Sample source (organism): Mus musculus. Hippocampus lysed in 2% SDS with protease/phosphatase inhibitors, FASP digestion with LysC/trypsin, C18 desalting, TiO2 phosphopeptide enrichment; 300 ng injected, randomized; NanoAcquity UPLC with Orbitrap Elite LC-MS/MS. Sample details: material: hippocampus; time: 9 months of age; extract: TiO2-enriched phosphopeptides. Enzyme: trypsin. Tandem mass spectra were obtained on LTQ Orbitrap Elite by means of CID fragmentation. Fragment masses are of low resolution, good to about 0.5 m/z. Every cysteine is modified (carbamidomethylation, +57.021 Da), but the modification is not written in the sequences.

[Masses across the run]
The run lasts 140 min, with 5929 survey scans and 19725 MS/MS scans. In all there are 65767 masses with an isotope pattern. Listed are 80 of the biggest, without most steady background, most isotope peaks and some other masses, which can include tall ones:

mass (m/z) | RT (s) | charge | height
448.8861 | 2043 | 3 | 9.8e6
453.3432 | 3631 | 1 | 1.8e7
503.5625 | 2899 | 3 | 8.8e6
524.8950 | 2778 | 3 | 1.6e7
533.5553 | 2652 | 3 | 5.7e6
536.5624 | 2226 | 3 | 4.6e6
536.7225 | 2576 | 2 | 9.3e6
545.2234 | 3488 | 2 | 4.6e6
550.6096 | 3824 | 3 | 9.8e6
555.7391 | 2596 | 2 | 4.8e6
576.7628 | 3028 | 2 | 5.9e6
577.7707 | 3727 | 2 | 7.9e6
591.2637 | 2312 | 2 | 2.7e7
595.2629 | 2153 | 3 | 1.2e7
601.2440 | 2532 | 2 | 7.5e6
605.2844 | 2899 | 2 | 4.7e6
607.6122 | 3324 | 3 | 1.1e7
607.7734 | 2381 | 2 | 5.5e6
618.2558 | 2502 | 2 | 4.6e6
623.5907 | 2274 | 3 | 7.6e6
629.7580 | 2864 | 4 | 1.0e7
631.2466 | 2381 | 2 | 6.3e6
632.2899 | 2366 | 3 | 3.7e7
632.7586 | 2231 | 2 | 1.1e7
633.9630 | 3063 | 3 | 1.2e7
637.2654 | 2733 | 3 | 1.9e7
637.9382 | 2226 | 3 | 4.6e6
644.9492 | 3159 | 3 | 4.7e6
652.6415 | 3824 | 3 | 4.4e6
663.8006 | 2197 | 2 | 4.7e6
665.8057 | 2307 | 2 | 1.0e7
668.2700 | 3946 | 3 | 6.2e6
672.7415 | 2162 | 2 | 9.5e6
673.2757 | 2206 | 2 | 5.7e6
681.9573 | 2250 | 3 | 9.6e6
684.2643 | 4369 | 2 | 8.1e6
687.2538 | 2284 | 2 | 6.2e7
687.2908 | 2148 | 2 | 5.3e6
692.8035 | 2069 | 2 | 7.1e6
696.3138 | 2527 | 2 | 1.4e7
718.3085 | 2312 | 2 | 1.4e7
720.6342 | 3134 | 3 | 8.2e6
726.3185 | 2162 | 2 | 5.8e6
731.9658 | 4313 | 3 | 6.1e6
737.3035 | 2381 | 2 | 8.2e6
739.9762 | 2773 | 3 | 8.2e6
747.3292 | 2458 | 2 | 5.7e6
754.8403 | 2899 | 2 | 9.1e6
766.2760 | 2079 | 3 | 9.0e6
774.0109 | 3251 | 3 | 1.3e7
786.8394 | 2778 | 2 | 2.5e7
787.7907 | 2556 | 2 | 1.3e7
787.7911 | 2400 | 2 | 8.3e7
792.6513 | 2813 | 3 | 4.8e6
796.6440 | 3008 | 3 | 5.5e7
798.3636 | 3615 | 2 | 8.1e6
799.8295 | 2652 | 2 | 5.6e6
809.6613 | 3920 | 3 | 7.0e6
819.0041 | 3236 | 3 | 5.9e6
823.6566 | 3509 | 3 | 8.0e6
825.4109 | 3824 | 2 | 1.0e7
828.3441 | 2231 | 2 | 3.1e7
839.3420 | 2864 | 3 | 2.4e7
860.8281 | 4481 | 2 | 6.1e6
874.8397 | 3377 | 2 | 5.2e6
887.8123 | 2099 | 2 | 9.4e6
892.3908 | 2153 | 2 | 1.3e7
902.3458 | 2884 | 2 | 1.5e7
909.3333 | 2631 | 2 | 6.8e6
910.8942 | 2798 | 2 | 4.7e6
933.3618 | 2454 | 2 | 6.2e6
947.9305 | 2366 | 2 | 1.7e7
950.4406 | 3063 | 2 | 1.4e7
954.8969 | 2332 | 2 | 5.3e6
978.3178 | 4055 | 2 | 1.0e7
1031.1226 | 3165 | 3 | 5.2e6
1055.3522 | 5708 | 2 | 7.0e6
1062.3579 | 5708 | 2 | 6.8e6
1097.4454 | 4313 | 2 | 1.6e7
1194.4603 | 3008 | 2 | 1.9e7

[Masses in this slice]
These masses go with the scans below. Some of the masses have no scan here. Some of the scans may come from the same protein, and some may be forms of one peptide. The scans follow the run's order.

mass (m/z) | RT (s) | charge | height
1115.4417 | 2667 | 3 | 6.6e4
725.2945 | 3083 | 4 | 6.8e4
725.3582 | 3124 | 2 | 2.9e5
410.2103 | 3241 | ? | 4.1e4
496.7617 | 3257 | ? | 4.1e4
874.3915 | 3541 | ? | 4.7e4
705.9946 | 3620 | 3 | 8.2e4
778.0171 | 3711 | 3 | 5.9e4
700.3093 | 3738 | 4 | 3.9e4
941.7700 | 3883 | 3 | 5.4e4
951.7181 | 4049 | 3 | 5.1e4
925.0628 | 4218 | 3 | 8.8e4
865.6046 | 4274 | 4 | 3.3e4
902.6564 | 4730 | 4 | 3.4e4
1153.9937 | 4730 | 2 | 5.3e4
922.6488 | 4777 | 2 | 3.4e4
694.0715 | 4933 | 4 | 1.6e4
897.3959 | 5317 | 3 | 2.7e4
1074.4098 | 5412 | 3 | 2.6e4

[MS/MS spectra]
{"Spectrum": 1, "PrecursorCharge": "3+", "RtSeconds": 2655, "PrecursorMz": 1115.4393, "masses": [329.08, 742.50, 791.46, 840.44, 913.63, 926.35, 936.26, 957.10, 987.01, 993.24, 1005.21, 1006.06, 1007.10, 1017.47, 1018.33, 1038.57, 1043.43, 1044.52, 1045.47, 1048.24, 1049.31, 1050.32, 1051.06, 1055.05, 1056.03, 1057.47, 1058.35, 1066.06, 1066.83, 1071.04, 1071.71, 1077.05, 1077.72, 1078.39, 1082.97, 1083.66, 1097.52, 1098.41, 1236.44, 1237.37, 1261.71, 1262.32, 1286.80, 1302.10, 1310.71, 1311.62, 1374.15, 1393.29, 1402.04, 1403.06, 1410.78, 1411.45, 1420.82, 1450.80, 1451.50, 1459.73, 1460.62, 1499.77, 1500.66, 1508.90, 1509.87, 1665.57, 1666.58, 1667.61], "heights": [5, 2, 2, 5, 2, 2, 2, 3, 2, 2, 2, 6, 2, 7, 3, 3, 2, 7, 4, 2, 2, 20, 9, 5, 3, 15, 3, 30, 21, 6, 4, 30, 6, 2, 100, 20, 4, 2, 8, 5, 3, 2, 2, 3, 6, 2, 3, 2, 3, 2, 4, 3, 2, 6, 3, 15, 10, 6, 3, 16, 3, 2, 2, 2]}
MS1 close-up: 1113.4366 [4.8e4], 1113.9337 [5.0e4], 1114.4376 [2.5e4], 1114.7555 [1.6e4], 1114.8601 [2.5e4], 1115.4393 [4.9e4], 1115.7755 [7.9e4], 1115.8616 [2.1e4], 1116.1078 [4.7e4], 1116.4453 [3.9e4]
Annotated peaks:
  329.08 y3 +PGR
  1055.05 y19^2+
  936.26 b8
  1050.32 b9 +N
  1236.44 b11 +AD
  1665.57 b15
  1310.71 b23^2+
  1508.90 b27^2+
  1057.47 b29^3+ +PG
  1261.71 b23-H3PO4^2+
  1402.04 b26-H3PO4^2+
  1459.73 b27-H3PO4^2+
  1082.97 prec-H3PO4^3+
  1237.37 b11 isotope
  1666.58 b15 isotope
Rank 1: LSLQHTQQNADGQEDGESERNS(+79.97)DGS(+79.97)GDPGR
Confidence: 0.50
Could also be: LSLQHTQQNADGQEDGES(+79.97)ERNSDGS(+79.97)GDPGR (0.25); LSLQHTQQNADGQEDGES(+79.97)ERNS(+79.97)DGSGDPGR (0.10)

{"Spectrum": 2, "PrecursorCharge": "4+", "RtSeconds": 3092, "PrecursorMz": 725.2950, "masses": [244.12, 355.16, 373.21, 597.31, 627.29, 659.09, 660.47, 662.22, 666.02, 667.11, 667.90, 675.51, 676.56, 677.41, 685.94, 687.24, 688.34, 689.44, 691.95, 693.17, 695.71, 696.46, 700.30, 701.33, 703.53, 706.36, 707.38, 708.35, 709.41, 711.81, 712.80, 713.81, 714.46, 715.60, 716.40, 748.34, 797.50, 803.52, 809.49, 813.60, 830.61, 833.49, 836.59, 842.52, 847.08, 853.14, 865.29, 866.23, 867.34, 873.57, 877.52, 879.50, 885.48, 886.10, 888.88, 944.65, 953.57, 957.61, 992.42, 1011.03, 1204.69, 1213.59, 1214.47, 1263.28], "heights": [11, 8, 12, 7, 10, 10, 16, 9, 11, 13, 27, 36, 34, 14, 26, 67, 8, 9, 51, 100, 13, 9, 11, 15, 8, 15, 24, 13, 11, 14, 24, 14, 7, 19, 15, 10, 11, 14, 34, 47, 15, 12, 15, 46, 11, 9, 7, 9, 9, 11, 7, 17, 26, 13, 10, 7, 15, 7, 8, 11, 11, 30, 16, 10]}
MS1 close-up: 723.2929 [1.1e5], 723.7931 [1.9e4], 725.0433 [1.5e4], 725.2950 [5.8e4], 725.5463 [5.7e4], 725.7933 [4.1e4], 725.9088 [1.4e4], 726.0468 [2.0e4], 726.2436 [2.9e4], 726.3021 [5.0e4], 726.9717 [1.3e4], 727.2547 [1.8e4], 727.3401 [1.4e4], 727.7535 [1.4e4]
Annotated peaks:
  244.12 y2 +PK
  373.21 y3 +E
  748.34 y6 +EM(+15.99)V
  877.52 y7 +E
  992.42 y8 +D
  693.17 y17^3+
  888.88 b15^2+
  953.57 b16^2+ +E
  1011.03 b17^2+ +D
  1213.59 b20^2+ +EEM(+15.99)
  1263.28 b21^2+ +V
  355.16 y3-H2O
  944.65 b16-H2O^2+
Rank 1: ETQT(+79.97)PLATHQSEEDEEDEEM(+15.99)VEPK at M+1
Confidence: 0.55
Could also be: ET(+79.97)QTPLATHQSEEDEEDEEM(+15.99)VEPK at M+1 (0.10); ETQTPLATHQS(+79.97)EEDEEDEEM(+15.99)VEPK at M+1 (0.10)

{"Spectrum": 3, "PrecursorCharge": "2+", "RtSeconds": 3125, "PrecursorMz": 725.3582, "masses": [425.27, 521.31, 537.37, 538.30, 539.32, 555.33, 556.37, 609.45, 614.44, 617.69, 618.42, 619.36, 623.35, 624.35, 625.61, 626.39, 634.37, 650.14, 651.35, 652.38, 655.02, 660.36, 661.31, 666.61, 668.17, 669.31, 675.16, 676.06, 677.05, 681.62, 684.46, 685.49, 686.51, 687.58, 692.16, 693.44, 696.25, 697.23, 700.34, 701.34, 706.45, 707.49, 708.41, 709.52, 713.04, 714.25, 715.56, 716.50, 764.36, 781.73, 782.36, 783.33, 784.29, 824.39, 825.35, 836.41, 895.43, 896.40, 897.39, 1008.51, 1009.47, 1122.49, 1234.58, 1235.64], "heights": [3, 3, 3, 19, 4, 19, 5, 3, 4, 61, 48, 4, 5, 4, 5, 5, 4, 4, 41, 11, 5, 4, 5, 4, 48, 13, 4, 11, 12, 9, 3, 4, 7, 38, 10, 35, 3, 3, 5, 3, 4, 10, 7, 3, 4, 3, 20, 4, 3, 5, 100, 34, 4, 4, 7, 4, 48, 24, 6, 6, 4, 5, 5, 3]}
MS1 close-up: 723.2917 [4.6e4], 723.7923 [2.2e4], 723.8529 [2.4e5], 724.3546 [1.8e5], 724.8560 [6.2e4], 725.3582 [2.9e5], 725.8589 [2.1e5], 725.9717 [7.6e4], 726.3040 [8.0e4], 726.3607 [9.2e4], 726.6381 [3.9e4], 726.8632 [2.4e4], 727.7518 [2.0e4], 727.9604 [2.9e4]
Annotated peaks:
  782.36 y8
  895.43 y9 +I
  1008.51 y10 +I
  1122.49 y11 +N
  661.31 y13^2+ +AQ
  555.33 b6
  836.41 b9 +IPA
  684.46 y8-H3PO4
  764.36 y8-H2O
  425.27 b5-NH3
  537.37 b6-H2O
  538.30 b6-NH3
  651.35 b7-NH3
  539.32 b6-NH3 isotope
  556.37 b6 isotope
  652.38 b7-NH3 isotope
  783.33 y8 isotope
  896.40 y9 isotope
  1009.47 y10 isotope
Rank 1: GAAQNIIPAS(+79.97)TGAAK
Confidence: 0.70
Could also be: GAAQNIIPAST(+79.97)GAAK (0.25)

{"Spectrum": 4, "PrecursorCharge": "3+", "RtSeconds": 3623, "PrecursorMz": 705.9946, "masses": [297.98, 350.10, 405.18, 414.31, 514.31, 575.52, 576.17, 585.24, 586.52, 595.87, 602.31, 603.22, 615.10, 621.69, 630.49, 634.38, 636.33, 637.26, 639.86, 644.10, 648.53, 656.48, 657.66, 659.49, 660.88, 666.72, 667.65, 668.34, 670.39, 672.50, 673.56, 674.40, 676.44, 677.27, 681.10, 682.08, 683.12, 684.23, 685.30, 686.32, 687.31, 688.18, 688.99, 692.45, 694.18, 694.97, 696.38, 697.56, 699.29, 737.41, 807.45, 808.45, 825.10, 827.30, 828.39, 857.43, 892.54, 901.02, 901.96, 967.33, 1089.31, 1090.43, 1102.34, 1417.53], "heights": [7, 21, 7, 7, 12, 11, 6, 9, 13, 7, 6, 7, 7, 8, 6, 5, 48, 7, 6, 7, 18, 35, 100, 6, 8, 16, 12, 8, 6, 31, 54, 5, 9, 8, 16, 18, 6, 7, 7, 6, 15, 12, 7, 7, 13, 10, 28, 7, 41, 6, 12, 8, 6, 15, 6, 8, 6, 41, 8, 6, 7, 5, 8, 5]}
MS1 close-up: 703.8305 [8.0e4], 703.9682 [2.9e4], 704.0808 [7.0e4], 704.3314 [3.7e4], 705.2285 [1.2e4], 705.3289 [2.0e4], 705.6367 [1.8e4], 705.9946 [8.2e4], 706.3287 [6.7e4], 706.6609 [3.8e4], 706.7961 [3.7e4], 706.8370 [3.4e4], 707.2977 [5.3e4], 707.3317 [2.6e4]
Annotated peaks:
  602.31 y5
  699.29 y6 +P
  350.10 y6^2+
  827.30 y7 +Q
  414.31 y7^2+
  514.31 y9^2+ +TV
  901.02 y16^2+
  615.10 b6
  1089.31 b10
  595.87 b11^2+ +T
  1417.53 b13 +VQ
  857.43 b16^2+ +PQA
  585.24 y5-NH3
  684.23 b7-H3PO4
  636.33 b12-H2O^2+
  673.56 prec-H3PO4^3+
  828.39 y7 isotope
  1090.43 b10 isotope
Rank 1: DSLPSDS(+79.97)PPITVQPQANNR
Confidence: 0.65
Could also be: DSLPS(+79.97)DSPPITVQPQANNR (0.15)

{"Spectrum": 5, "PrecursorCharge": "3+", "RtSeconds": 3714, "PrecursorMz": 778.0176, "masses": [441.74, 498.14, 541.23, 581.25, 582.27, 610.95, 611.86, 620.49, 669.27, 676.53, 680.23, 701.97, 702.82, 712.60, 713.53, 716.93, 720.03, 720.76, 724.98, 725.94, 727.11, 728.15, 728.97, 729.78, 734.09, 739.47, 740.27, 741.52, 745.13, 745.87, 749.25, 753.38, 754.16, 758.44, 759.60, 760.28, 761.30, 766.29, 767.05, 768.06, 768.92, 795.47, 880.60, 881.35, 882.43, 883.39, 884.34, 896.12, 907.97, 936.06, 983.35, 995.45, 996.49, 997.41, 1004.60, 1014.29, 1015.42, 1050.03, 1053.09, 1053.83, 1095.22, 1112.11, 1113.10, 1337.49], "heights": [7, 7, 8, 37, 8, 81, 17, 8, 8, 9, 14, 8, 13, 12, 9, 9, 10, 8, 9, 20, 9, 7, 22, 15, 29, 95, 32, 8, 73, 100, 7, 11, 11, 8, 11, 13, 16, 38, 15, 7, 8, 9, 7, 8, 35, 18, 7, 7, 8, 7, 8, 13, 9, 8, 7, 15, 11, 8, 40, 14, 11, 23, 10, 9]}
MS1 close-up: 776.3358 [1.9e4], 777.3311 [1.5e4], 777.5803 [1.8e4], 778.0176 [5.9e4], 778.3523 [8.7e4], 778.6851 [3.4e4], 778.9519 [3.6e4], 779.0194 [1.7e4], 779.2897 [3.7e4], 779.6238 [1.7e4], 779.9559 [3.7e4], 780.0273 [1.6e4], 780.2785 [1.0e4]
Annotated peaks:
  581.25 y5
  680.23 y6 +V
  795.47 y7 +D
  882.43 y8 +S
  441.74 y8^2+
  995.45 y9 +I
  498.14 y9^2+
  610.95 y11^2+ +PQ
  881.35 y15^2+
  1053.09 y18^2+ +SQE
  983.35 b8
  1112.11 b9 +E
  1337.49 b11 +PQ
  669.27 b11^2+
  725.94 b12^2+ +I
  1050.03 b18^2+
  1014.29 b9-H3PO4
  1095.22 b9-NH3
  620.49 b11-H3PO4^2+
  716.93 b12-H2O^2+
  760.28 b13-H2O^2+
  739.47 y13^2+ or b6
  745.13 prec-H3PO4^3+
  582.27 y5 isotope
  883.39 y8 isotope
  996.49 y9 isotope
  1015.42 b9-H3PO4 isotope
  1113.10 b9 isotope
Rank 1: LNSQES(+79.97)DEEPQISDVPHISK
Confidence: 0.65
Could also be: LNS(+79.97)QESDEEPQISDVPHISK (0.35)

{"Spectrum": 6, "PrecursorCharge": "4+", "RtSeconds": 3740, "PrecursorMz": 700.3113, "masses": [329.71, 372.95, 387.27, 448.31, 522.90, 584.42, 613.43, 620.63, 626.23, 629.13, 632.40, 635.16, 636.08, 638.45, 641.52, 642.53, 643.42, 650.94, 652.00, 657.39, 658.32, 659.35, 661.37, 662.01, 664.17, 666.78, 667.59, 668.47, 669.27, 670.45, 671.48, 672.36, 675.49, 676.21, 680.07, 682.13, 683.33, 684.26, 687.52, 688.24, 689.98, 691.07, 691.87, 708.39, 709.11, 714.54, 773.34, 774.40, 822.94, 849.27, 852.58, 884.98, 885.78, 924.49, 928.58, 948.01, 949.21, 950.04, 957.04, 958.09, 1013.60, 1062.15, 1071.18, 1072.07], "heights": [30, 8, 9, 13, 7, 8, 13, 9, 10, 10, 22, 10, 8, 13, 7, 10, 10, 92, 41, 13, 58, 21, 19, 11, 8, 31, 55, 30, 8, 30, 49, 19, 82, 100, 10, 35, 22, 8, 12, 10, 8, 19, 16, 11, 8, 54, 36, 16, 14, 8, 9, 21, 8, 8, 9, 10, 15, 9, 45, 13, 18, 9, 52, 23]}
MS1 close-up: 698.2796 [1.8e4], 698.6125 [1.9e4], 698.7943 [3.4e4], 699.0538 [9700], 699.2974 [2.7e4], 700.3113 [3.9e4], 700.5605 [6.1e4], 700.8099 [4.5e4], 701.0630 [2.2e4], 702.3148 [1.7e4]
Annotated peaks:
  448.31 y4
  658.32 y6 +PL
  329.71 y6^2+
  773.34 y7 +D
  387.27 y7^2+
  664.17 y14^2+
  852.58 y24^3+
  849.27 b16^2+
  884.98 b17^2+ +A
  928.58 b18^2+ +S
  957.04 b19^2+ +G
  1013.60 b20^2+ +L
  1071.18 b21^2+ +D
  714.54 b21^3+
  948.01 b19-H2O^2+
  1062.15 b21-H2O^2+
  676.21 prec-H3PO4^4+
  659.35 y6 isotope
  774.40 y7 isotope
Rank 1: TAAPS(+79.97)PDRRDSAS(+79.97)PGAASGLDPLDSAR
Confidence: 0.45
Could also be: TAAPS(+79.97)PDRRDS(+79.97)ASPGAASGLDPLDSAR (0.20); T(+79.97)AAPS(+79.97)PDRRDSASPGAASGLDPLDSAR (0.10); T(+79.97)AAPSPDRRDSAS(+79.97)PGAASGLDPLDSAR (0.05)

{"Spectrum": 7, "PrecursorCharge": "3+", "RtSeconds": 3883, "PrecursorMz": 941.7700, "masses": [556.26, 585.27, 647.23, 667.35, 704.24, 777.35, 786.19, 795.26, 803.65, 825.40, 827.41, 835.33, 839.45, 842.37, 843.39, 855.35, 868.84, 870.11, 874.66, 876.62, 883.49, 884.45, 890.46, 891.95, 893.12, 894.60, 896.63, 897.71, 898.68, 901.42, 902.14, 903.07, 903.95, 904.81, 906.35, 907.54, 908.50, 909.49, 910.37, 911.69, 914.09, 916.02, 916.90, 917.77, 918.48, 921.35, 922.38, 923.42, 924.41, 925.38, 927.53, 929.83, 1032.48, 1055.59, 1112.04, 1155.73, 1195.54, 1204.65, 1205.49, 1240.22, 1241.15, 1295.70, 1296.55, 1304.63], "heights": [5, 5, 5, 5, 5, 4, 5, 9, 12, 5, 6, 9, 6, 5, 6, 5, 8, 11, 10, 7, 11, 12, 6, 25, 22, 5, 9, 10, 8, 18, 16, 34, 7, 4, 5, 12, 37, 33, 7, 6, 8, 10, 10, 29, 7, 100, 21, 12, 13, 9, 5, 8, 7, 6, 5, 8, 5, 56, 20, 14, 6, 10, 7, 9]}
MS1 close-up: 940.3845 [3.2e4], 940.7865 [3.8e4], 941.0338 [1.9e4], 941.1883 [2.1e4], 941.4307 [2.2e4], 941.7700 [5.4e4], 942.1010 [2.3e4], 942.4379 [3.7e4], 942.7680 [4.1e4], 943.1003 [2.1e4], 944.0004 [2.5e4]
Annotated peaks:
  647.23 y7
  901.42 y9 +SS(+79.97)
  839.45 y17^2+
  1204.65 y24^2+
  1240.22 y25^2+ +A
  1304.63 y26^2+ +E
  918.48 y10-H3PO4
  890.46 y19-H3PO4^2+
  1155.73 y24-H3PO4^2+ or y23^2+
  908.50 prec-H3PO4^3+
Rank 1: LTEAPSCSVSISHVGPIADSS(+79.97)PAASSSK at M+1
Confidence: 0.60
Could also be: LTEAPSCSVSISHVGPIADS(+79.97)SPAASSSK at M+1 (0.15)

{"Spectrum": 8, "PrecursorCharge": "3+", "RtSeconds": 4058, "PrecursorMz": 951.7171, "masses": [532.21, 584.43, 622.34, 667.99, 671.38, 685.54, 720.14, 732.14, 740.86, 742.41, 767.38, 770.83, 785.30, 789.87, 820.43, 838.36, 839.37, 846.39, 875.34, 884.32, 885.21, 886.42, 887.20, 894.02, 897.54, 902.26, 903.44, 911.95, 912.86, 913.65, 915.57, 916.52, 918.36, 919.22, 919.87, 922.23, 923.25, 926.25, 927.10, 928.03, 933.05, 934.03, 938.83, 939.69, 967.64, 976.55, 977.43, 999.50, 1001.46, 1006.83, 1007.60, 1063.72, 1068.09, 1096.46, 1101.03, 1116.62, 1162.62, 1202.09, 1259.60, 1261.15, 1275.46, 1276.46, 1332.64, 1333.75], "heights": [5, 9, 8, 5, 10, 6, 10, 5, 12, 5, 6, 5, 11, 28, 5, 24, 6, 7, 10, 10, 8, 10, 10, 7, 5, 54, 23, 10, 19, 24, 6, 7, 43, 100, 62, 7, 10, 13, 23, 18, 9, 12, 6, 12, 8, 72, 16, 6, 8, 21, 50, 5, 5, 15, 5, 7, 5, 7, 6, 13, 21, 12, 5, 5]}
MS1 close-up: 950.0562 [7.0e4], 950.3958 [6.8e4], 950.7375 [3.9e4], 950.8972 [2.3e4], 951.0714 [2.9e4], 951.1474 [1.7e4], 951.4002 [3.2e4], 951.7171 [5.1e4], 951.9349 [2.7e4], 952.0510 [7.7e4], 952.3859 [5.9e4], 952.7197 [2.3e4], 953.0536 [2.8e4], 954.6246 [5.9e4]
Annotated peaks:
  671.38 y6
  838.36 y7 +S(+79.97)
  584.43 y10^2+ +PTM
  732.14 y12^2+ +ES(+79.97)
  789.87 y13^2+ +D
  846.39 y14^2+ +I
  976.55 y16^2+ +PY
  902.26 b9
  1275.46 b12 +PYI
  1261.15 b22^2+
  820.43 y7-H2O
  740.86 y13-H3PO4^2+
  884.32 b9-H2O
  894.02 b17-H3PO4^2+
  934.03 b17-H2O^2+
  919.22 prec-H3PO4^3+
  839.37 y7 isotope
  903.44 b9 isotope
  1276.46 b12 isotope
Rank 1: GPPEGSETM(+15.99)PYIDES(+79.97)PTMS(+79.97)PQLSAR
Confidence: 0.85

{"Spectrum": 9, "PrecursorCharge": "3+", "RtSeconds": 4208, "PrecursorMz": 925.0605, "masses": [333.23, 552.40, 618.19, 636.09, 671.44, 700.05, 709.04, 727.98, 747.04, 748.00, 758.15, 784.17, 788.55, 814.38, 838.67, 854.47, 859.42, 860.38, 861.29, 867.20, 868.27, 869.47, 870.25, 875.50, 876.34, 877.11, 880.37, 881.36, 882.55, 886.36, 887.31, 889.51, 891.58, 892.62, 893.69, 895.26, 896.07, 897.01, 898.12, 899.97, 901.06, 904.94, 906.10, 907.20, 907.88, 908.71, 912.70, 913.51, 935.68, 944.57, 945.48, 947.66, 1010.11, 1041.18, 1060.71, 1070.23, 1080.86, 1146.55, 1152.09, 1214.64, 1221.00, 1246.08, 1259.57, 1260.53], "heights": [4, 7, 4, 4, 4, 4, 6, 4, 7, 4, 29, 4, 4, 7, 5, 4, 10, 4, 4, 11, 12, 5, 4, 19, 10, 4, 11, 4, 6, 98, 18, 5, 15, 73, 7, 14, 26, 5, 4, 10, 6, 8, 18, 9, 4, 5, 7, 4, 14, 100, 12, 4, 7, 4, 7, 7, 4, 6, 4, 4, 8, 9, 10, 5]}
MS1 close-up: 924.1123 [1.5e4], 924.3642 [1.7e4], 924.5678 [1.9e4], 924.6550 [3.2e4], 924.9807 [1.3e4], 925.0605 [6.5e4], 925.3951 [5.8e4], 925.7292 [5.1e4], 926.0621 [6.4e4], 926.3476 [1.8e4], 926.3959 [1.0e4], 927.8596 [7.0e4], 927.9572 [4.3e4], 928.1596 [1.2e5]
Annotated peaks:
  333.23 y3 +SAR
  671.44 y6 +PQL
  814.38 y14^2+
  896.07 y15^2+ +Y
  944.57 y16^2+ +P
  1010.11 y17^2+ +M
  1060.71 y18^2+ +T
  886.36 b9
  1146.55 b11 +PY
  1259.57 b12 +I
  1221.00 b22^2+
  709.04 y13-H3PO4^2+
  935.68 y16-H2O^2+
  868.27 b9-H2O
  875.50 b16-H2O^2+
  758.15 y13^2+ or y7
  892.62 prec-H3PO4^3+
  887.31 b9 isotope
  1260.53 b12 isotope
Rank 1: GPPEGSETMPYIDES(+79.97)PTM(+15.99)SPQLSAR
Confidence: 0.95

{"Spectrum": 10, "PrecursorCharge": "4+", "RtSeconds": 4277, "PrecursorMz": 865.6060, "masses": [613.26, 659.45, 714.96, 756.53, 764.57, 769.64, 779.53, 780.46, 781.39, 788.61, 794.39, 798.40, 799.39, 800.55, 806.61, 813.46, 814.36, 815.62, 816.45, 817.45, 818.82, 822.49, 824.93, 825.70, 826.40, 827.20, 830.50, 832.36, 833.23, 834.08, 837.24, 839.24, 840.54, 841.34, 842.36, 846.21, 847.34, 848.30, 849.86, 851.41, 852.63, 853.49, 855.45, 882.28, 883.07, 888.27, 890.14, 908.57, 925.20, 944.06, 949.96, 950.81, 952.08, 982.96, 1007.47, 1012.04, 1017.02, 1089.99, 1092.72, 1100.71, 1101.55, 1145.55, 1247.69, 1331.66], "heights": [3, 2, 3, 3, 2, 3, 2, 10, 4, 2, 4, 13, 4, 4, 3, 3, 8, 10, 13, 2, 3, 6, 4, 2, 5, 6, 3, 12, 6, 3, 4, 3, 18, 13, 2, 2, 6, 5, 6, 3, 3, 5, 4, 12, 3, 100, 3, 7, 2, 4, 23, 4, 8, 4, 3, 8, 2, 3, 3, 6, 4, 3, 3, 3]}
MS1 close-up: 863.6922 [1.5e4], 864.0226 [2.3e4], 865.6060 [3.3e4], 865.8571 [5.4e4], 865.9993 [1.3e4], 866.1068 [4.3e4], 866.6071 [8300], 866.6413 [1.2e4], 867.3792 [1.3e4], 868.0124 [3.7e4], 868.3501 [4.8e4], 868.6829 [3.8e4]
Annotated peaks:
  952.08 y17^2+
  1089.99 y19^2+ +M(+15.99)E
  888.27 y23^3+
  949.96 y25^3+ +GQ
  613.26 b6
  798.40 b8 +GQ
  840.54 y7-H2O
  780.46 b8-H2O
  799.39 b8 isotope
Rank 1: IALESVGQPEEQM(+15.99)ESGNCS(+79.97)GGDDDWTHLSSK
Confidence: 0.25
Could also be: IALESVGQPEEQM(+15.99)ESGNCSGGDDDWTHLS(+79.97)SK (0.20); IALESVGQPEEQM(+15.99)ESGNCSGGDDDWTHLSS(+79.97)K (0.20); IALESVGQPEEQM(+15.99)ESGNCSGGDDDWT(+79.97)HLSSK (0.10)

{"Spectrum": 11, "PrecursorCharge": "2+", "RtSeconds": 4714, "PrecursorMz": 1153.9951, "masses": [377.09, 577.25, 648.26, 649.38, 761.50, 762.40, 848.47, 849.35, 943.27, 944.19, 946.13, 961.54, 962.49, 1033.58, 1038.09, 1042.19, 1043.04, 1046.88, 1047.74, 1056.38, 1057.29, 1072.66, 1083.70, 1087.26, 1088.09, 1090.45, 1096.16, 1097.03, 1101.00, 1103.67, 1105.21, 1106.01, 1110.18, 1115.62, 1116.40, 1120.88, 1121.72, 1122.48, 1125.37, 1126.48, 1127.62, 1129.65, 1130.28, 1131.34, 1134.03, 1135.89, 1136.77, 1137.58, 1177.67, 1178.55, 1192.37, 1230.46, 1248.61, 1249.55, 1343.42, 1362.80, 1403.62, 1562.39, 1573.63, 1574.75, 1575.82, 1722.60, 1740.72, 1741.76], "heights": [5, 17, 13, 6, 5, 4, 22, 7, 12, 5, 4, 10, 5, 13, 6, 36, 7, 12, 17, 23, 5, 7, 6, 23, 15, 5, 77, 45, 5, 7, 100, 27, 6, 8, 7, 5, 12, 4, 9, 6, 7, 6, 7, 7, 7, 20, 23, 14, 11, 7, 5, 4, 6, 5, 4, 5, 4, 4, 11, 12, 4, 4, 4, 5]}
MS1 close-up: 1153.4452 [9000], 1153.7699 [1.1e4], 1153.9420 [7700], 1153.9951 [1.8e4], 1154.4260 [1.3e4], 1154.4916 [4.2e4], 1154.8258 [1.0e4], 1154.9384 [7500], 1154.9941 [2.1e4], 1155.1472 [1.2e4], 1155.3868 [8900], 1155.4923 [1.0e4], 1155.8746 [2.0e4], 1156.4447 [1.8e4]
Annotated peaks:
  377.09 y3 +TEK
  577.25 y5 +SL
  648.26 y6 +A
  761.50 y7 +L
  848.47 y8 +S
  961.54 y9 +L
  1090.45 y10 +E
  1177.67 y11 +S
  1248.61 y12 +A
  1362.80 y13 +N
  1573.63 y15 +PN
  1740.72 y16 +S(+79.97)
  943.27 y18^2+ +GS
  1125.37 y21^2+ +S(+79.97)PT
  1130.28 b11
  1072.66 y10-H2O
  1042.19 y20^2+ or b10-NH3
  1105.21 prec-H3PO4^2+
  649.38 y6 isotope
  849.35 y8 isotope
  962.49 y9 isotope
  1178.55 y11 isotope
  1249.55 y12 isotope
  1574.75 y15 isotope
  1741.76 y16 isotope
Rank 1: GS(+79.97)PTGSS(+79.97)PNNASELSLASLTEK
Confidence: 0.55
Could also be: GSPTGS(+79.97)S(+79.97)PNNASELSLASLTEK (0.20); GS(+79.97)PTGS(+79.97)SPNNASELSLASLTEK (0.10); GSPT(+79.97)GSS(+79.97)PNNASELSLASLTEK (0.10)

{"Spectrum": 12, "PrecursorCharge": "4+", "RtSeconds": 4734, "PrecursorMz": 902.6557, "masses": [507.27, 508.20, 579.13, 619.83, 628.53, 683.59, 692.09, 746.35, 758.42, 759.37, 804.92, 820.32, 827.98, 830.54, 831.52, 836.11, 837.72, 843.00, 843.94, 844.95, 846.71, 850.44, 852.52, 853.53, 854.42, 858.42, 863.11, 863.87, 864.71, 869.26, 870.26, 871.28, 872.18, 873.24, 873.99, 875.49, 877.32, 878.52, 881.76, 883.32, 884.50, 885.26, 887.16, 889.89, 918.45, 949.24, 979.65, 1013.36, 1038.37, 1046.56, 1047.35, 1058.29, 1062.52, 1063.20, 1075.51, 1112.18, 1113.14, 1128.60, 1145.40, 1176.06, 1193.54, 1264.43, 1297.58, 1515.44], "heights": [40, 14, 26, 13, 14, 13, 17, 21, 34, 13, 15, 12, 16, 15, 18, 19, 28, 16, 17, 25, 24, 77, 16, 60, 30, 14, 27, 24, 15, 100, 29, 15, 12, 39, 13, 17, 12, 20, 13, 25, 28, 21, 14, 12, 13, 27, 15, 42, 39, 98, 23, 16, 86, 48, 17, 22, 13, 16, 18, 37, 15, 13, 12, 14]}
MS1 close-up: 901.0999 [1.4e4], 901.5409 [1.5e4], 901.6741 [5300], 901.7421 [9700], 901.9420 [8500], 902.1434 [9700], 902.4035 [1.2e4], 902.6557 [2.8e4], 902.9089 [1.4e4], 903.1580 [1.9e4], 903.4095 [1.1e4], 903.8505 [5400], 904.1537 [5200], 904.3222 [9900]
Annotated peaks:
  1013.36 y10
  507.27 y10^2+
  1128.60 y11 +D
  889.89 y17^2+
  1046.56 y20^2+ +PES
  1112.18 y21^2+ +M
  1176.06 y22^2+ +Q
  758.42 b14^2+
  979.65 b18^2+
  884.50 y18-H3PO4^2+
  949.24 y19-H3PO4^2+
  1063.20 y21-H3PO4^2+
  1297.58 b24^2+ or b25-H3PO4^2+
Rank 1: EVDPSTGELQSLQMPESEGPS(+79.97)SLDPSQEGPTGLK at M+1
Confidence: 0.30
Could also be: EVDPSTGELQSLQMPESEGPSS(+79.97)LDPSQEGPTGLK at M+1 (0.25)

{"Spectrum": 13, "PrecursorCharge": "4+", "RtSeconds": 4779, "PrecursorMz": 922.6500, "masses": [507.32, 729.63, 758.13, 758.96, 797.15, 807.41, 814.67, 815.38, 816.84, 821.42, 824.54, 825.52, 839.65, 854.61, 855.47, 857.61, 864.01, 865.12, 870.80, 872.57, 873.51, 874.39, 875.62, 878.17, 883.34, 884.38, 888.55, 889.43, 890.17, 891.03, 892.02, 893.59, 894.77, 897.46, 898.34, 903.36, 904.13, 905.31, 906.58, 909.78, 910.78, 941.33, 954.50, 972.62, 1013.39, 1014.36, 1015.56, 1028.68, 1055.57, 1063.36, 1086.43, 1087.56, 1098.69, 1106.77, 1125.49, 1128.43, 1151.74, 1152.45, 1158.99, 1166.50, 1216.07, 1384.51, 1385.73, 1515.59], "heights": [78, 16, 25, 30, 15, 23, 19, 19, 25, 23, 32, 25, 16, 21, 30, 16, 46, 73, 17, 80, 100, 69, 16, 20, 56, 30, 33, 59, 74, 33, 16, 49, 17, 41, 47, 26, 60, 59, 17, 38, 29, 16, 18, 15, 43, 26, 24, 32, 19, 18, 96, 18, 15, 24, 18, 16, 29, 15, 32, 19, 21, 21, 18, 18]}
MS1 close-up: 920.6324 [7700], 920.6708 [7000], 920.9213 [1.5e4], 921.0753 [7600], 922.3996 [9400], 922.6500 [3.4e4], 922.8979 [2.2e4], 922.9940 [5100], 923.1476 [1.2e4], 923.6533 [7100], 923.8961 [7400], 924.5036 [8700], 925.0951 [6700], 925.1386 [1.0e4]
Annotated peaks:
  1013.39 y10
  507.32 y10^2+
  1128.43 y11 +D
  1086.43 y20^2+
  1152.45 y21^2+ +M
  1216.07 y22^2+ +Q
  815.38 b8
  1384.51 b13
  1515.59 b14 +M
  1125.49 b11-H2O
  898.34 prec-H3PO4^4+
  1014.36 y10 isotope
Rank 1: EVDPSTGELQSLQMPESEGPS(+79.97)S(+79.97)LDPSQEGPTGLK at M+1
Confidence: 0.25
Could also be: EVDPSTGELQSLQMPES(+79.97)EGPSS(+79.97)LDPSQEGPTGLK at M+1 (0.20); EVDPSTGELQSLQMPES(+79.97)EGPS(+79.97)SLDPSQEGPTGLK at M+1 (0.10)

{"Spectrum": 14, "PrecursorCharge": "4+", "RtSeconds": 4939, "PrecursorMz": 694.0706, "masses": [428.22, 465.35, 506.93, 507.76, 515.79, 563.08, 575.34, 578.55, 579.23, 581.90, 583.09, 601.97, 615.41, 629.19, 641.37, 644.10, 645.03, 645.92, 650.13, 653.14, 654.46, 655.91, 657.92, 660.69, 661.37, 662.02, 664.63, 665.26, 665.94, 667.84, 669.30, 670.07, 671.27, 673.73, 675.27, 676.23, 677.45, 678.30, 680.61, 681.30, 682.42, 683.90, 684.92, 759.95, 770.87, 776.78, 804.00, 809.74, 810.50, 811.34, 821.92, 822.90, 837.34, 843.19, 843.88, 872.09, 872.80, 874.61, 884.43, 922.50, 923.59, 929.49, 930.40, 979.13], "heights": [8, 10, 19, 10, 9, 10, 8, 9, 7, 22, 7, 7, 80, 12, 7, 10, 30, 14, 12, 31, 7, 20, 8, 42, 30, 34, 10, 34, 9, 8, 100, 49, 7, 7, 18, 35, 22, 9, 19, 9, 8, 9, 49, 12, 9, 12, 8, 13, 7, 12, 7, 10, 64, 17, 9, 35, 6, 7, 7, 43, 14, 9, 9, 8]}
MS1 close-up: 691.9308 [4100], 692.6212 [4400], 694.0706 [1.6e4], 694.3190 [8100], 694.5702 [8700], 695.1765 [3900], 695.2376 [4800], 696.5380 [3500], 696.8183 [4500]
Annotated peaks:
  759.95 y13^2+
  872.09 y15^2+ +GS(+79.97)
  922.50 y16^2+ +T
  615.41 y16^3+
  979.13 y17^2+ +L
  653.14 y17^3+
  575.34 b5
  929.49 b8 +QLL
  676.23 b12^2+
  428.22 b4-H2O
  843.19 y22^3+ or y14^2+
  669.30 prec-H3PO4^4+
Rank 1: NMTVEQLLTGS(+79.97)PTS(+79.97)PTVEPEKPTR at M+1
Confidence: 0.50
Could also be: NMTVEQLLTGS(+79.97)PTSPT(+79.97)VEPEKPTR at M+1 (0.10); NMTVEQLLTGS(+79.97)PTSPTVEPEKPT(+79.97)R at M+1 (0.05)

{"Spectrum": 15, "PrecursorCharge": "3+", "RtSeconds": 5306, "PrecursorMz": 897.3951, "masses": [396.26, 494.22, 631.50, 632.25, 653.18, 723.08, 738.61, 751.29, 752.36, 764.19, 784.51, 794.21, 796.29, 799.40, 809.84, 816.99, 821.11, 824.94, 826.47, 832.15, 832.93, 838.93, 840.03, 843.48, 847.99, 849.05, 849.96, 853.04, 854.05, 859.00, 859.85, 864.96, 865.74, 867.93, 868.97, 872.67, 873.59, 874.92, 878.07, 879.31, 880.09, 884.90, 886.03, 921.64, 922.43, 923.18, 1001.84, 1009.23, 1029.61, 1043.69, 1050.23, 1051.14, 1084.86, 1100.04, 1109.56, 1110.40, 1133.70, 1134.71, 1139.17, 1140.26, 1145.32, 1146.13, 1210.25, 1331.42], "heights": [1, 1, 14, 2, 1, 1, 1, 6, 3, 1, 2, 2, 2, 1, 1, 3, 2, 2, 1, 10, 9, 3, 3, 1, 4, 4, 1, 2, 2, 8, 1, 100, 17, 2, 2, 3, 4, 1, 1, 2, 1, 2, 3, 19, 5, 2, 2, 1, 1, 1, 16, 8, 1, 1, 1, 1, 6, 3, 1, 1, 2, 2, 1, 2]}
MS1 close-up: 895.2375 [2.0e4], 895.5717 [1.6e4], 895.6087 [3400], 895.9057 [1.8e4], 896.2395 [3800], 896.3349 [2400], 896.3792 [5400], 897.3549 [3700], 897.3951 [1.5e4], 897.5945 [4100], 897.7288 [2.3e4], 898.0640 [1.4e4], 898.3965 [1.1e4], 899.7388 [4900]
Annotated peaks:
  631.50 y10^2+
  1050.23 y18^2+
  1133.70 y19^2+ +S(+79.97)
  832.15 b7-NH3
  1331.42 b13-H3PO4
  921.64 y16^2+ or b17-H3PO4^2+
  864.96 prec-H3PO4^3+
Rank 1: S(+79.97)GSLS(+79.97)PCPPGDTLPWNLPLHEQK
Confidence: 0.55
Could also be: SGS(+79.97)LS(+79.97)PCPPGDTLPWNLPLHEQK (0.40)

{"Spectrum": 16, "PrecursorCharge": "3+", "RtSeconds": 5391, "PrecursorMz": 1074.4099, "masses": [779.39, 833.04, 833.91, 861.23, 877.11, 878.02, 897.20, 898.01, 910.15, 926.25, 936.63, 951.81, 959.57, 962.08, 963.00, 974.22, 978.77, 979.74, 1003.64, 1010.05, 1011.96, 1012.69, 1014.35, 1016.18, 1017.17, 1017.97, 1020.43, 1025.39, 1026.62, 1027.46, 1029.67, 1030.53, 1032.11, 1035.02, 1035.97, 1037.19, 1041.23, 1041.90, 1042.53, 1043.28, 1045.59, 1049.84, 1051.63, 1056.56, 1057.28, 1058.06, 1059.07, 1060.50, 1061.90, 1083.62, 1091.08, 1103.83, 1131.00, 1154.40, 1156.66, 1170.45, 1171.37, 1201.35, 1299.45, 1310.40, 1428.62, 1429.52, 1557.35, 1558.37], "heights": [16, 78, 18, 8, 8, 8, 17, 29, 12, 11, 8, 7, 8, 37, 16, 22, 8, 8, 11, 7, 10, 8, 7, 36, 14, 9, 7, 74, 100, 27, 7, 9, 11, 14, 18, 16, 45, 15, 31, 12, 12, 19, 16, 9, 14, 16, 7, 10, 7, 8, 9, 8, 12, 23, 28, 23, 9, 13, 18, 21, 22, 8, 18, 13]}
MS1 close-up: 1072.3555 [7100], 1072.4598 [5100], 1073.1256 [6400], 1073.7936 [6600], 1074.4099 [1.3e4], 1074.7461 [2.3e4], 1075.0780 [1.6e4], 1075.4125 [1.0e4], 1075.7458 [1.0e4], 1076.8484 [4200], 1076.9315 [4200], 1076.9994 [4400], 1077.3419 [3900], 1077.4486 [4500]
Annotated peaks:
  926.25 y8
  1041.23 y9 +D
  1154.40 y10 +I
  1310.40 y12 +GV
  833.04 y15^2+ +PEQ
  962.08 y17^2+ +EE
  1026.62 y18^2+ +E
  1156.66 y20^2+ +FL
  910.15 b7
  1057.28 b8 +F
  1170.45 b9 +L
  1299.45 b10 +E
  1557.35 b12 +EE
  1091.08 b18^2+
  1201.35 b10-H3PO4
  1025.39 b17-H2O^2+
  1171.37 b9 isotope
  1558.37 b12 isotope
Rank 1: TS(+79.97)ESS(+79.97)EEFLEEEPEQGVIDFEDESGDK
Confidence: 0.25
Could also be: TSES(+79.97)S(+79.97)EEFLEEEPEQGVIDFEDESGDK (0.25); TS(+79.97)ES(+79.97)SEEFLEEEPEQGVIDFEDESGDK (0.25)

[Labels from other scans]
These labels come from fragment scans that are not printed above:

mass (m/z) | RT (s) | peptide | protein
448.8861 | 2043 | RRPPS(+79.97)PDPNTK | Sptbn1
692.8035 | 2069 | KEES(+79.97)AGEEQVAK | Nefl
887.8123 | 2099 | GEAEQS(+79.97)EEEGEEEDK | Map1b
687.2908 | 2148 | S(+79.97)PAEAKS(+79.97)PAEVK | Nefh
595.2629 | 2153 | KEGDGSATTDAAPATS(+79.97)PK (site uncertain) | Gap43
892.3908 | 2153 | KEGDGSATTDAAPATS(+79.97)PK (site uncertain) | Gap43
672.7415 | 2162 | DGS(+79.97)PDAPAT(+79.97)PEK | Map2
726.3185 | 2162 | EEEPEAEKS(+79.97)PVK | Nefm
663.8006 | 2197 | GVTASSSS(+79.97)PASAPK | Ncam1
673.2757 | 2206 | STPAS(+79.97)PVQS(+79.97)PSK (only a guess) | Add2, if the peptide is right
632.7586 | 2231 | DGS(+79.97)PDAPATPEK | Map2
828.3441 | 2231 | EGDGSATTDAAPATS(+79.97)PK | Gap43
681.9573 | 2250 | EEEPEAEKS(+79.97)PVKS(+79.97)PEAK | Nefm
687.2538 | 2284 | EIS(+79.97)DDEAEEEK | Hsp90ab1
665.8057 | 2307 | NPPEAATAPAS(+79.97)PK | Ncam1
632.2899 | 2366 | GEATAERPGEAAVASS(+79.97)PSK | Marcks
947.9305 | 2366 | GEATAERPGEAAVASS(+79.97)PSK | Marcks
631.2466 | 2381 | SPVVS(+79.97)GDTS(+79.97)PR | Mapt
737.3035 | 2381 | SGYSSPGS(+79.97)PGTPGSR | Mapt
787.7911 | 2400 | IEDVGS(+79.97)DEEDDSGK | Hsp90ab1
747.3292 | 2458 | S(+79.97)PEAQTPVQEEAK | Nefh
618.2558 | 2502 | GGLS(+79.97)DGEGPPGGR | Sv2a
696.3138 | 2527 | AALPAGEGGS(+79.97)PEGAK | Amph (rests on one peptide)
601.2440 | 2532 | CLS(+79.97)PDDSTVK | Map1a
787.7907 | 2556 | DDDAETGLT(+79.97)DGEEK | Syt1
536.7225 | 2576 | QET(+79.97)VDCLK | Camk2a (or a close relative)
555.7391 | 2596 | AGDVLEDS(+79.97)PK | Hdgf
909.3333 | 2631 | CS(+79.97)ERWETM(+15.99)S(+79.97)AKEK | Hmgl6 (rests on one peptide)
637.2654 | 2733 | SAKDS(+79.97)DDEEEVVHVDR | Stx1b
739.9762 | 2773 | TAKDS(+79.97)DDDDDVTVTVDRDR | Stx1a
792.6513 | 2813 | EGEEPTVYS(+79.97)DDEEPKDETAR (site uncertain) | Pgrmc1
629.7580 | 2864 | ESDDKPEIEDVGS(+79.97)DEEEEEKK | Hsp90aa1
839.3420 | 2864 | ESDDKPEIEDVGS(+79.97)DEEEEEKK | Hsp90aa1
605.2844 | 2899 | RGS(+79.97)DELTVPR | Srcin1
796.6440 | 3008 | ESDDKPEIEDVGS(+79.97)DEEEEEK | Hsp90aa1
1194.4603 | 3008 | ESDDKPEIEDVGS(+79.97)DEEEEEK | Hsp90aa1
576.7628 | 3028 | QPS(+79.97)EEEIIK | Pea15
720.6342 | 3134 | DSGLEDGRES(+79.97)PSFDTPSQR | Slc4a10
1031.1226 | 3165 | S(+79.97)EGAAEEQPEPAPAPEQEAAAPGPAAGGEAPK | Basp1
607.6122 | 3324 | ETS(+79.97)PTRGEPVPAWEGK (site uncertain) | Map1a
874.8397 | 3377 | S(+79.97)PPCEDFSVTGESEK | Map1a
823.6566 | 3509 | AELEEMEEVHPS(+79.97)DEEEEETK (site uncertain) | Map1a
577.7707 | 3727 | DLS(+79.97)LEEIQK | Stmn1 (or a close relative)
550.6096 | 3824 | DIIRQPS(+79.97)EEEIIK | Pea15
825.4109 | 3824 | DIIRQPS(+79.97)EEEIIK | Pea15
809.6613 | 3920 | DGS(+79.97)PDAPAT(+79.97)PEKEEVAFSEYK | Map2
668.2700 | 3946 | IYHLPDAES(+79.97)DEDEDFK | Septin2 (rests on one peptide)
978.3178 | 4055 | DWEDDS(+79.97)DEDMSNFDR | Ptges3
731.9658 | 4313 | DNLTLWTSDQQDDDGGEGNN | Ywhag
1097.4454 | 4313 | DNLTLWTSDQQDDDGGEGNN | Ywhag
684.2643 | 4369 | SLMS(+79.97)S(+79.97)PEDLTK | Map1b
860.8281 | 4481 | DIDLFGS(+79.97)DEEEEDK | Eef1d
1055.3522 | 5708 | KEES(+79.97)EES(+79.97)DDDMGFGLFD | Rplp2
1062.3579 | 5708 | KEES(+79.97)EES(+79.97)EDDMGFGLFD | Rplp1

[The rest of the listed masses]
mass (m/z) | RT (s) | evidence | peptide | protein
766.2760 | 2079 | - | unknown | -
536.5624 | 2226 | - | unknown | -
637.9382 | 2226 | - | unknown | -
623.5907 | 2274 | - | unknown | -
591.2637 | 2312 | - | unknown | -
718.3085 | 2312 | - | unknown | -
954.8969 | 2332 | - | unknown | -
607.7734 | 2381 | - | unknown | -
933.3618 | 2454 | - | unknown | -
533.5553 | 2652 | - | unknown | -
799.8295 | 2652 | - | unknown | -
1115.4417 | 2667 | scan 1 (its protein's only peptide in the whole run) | LSLQHTQQNADGQEDGESERNS(+79.97)DGS(+79.97)GDPGR (site uncertain) | Nos1ap (rests on one peptide)
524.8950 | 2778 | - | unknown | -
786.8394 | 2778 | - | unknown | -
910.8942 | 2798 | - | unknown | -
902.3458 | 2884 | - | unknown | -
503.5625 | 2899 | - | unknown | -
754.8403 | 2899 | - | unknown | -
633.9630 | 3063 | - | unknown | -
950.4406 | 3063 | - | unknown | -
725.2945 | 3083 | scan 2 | ETQT(+79.97)PLATHQSEEDEEDEEM(+15.99)VEPK at M+1 (uncertain) | Dync1i1, if the peptide is right
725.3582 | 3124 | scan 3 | GAAQNIIPAS(+79.97)TGAAK (site uncertain) | Gapdh
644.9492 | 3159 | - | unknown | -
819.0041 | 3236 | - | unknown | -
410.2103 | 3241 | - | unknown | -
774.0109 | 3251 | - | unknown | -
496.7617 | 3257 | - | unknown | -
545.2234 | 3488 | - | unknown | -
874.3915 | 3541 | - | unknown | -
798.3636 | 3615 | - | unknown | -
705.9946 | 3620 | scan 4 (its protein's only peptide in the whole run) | DSLPSDS(+79.97)PPITVQPQANNR (site uncertain) | Avl9 (rests on one peptide)
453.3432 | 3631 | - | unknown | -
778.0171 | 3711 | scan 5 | LNSQES(+79.97)DEEPQISDVPHISK (site uncertain) | Macf1
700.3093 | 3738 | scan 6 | TAAPS(+79.97)PDRRDSAS(+79.97)PGAASGLDPLDSAR (only a guess) | Hcn2, if the peptide is right
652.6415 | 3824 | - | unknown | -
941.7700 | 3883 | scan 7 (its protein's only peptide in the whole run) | LTEAPSCSVSISHVGPIADSS(+79.97)PAASSSK at M+1 (uncertain) | Phf24, if the peptide is right (rests on one peptide)
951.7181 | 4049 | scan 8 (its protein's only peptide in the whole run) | GPPEGSETM(+15.99)PYIDES(+79.97)PTMS(+79.97)PQLSAR | Abr (rests on one peptide)
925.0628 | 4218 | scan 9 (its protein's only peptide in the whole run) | GPPEGSETMPYIDES(+79.97)PTM(+15.99)SPQLSAR | Abr (rests on one peptide)
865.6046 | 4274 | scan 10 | IALESVGQPEEQM(+15.99)ESGNCS(+79.97)GGDDDWTHLSSK (only a guess) | Sqstm1, if the peptide is right
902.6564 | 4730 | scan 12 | EVDPSTGELQSLQMPESEGPS(+79.97)SLDPSQEGPTGLK at M+1 (only a guess) | Sqstm1, if the peptide is right
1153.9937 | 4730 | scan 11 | GS(+79.97)PTGSS(+79.97)PNNASELSLASLTEK (site uncertain) | Specc1
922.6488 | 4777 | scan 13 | EVDPSTGELQSLQMPESEGPS(+79.97)S(+79.97)LDPSQEGPTGLK at M+1 (only a guess) | Sqstm1, if the peptide is right
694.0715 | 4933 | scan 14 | NMTVEQLLTGS(+79.97)PTS(+79.97)PTVEPEKPTR at M+1 (only a guess) | Ube2o, if the peptide is right
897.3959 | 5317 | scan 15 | S(+79.97)GSLS(+79.97)PCPPGDTLPWNLPLHEQK (site uncertain) | Macf1
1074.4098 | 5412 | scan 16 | TS(+79.97)ESS(+79.97)EEFLEEEPEQGVIDFEDESGDK (only a guess) | Fam169a, if the peptide is right

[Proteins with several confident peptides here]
- Scans 5 and 15: 2 peptides of Microtubule-actin cross-linking factor 1, isoforms 1/2/3/4 (Macf1, Q9QXZ0). These scans cover residues 31-53 and 3080-3099 of its 7354 residues.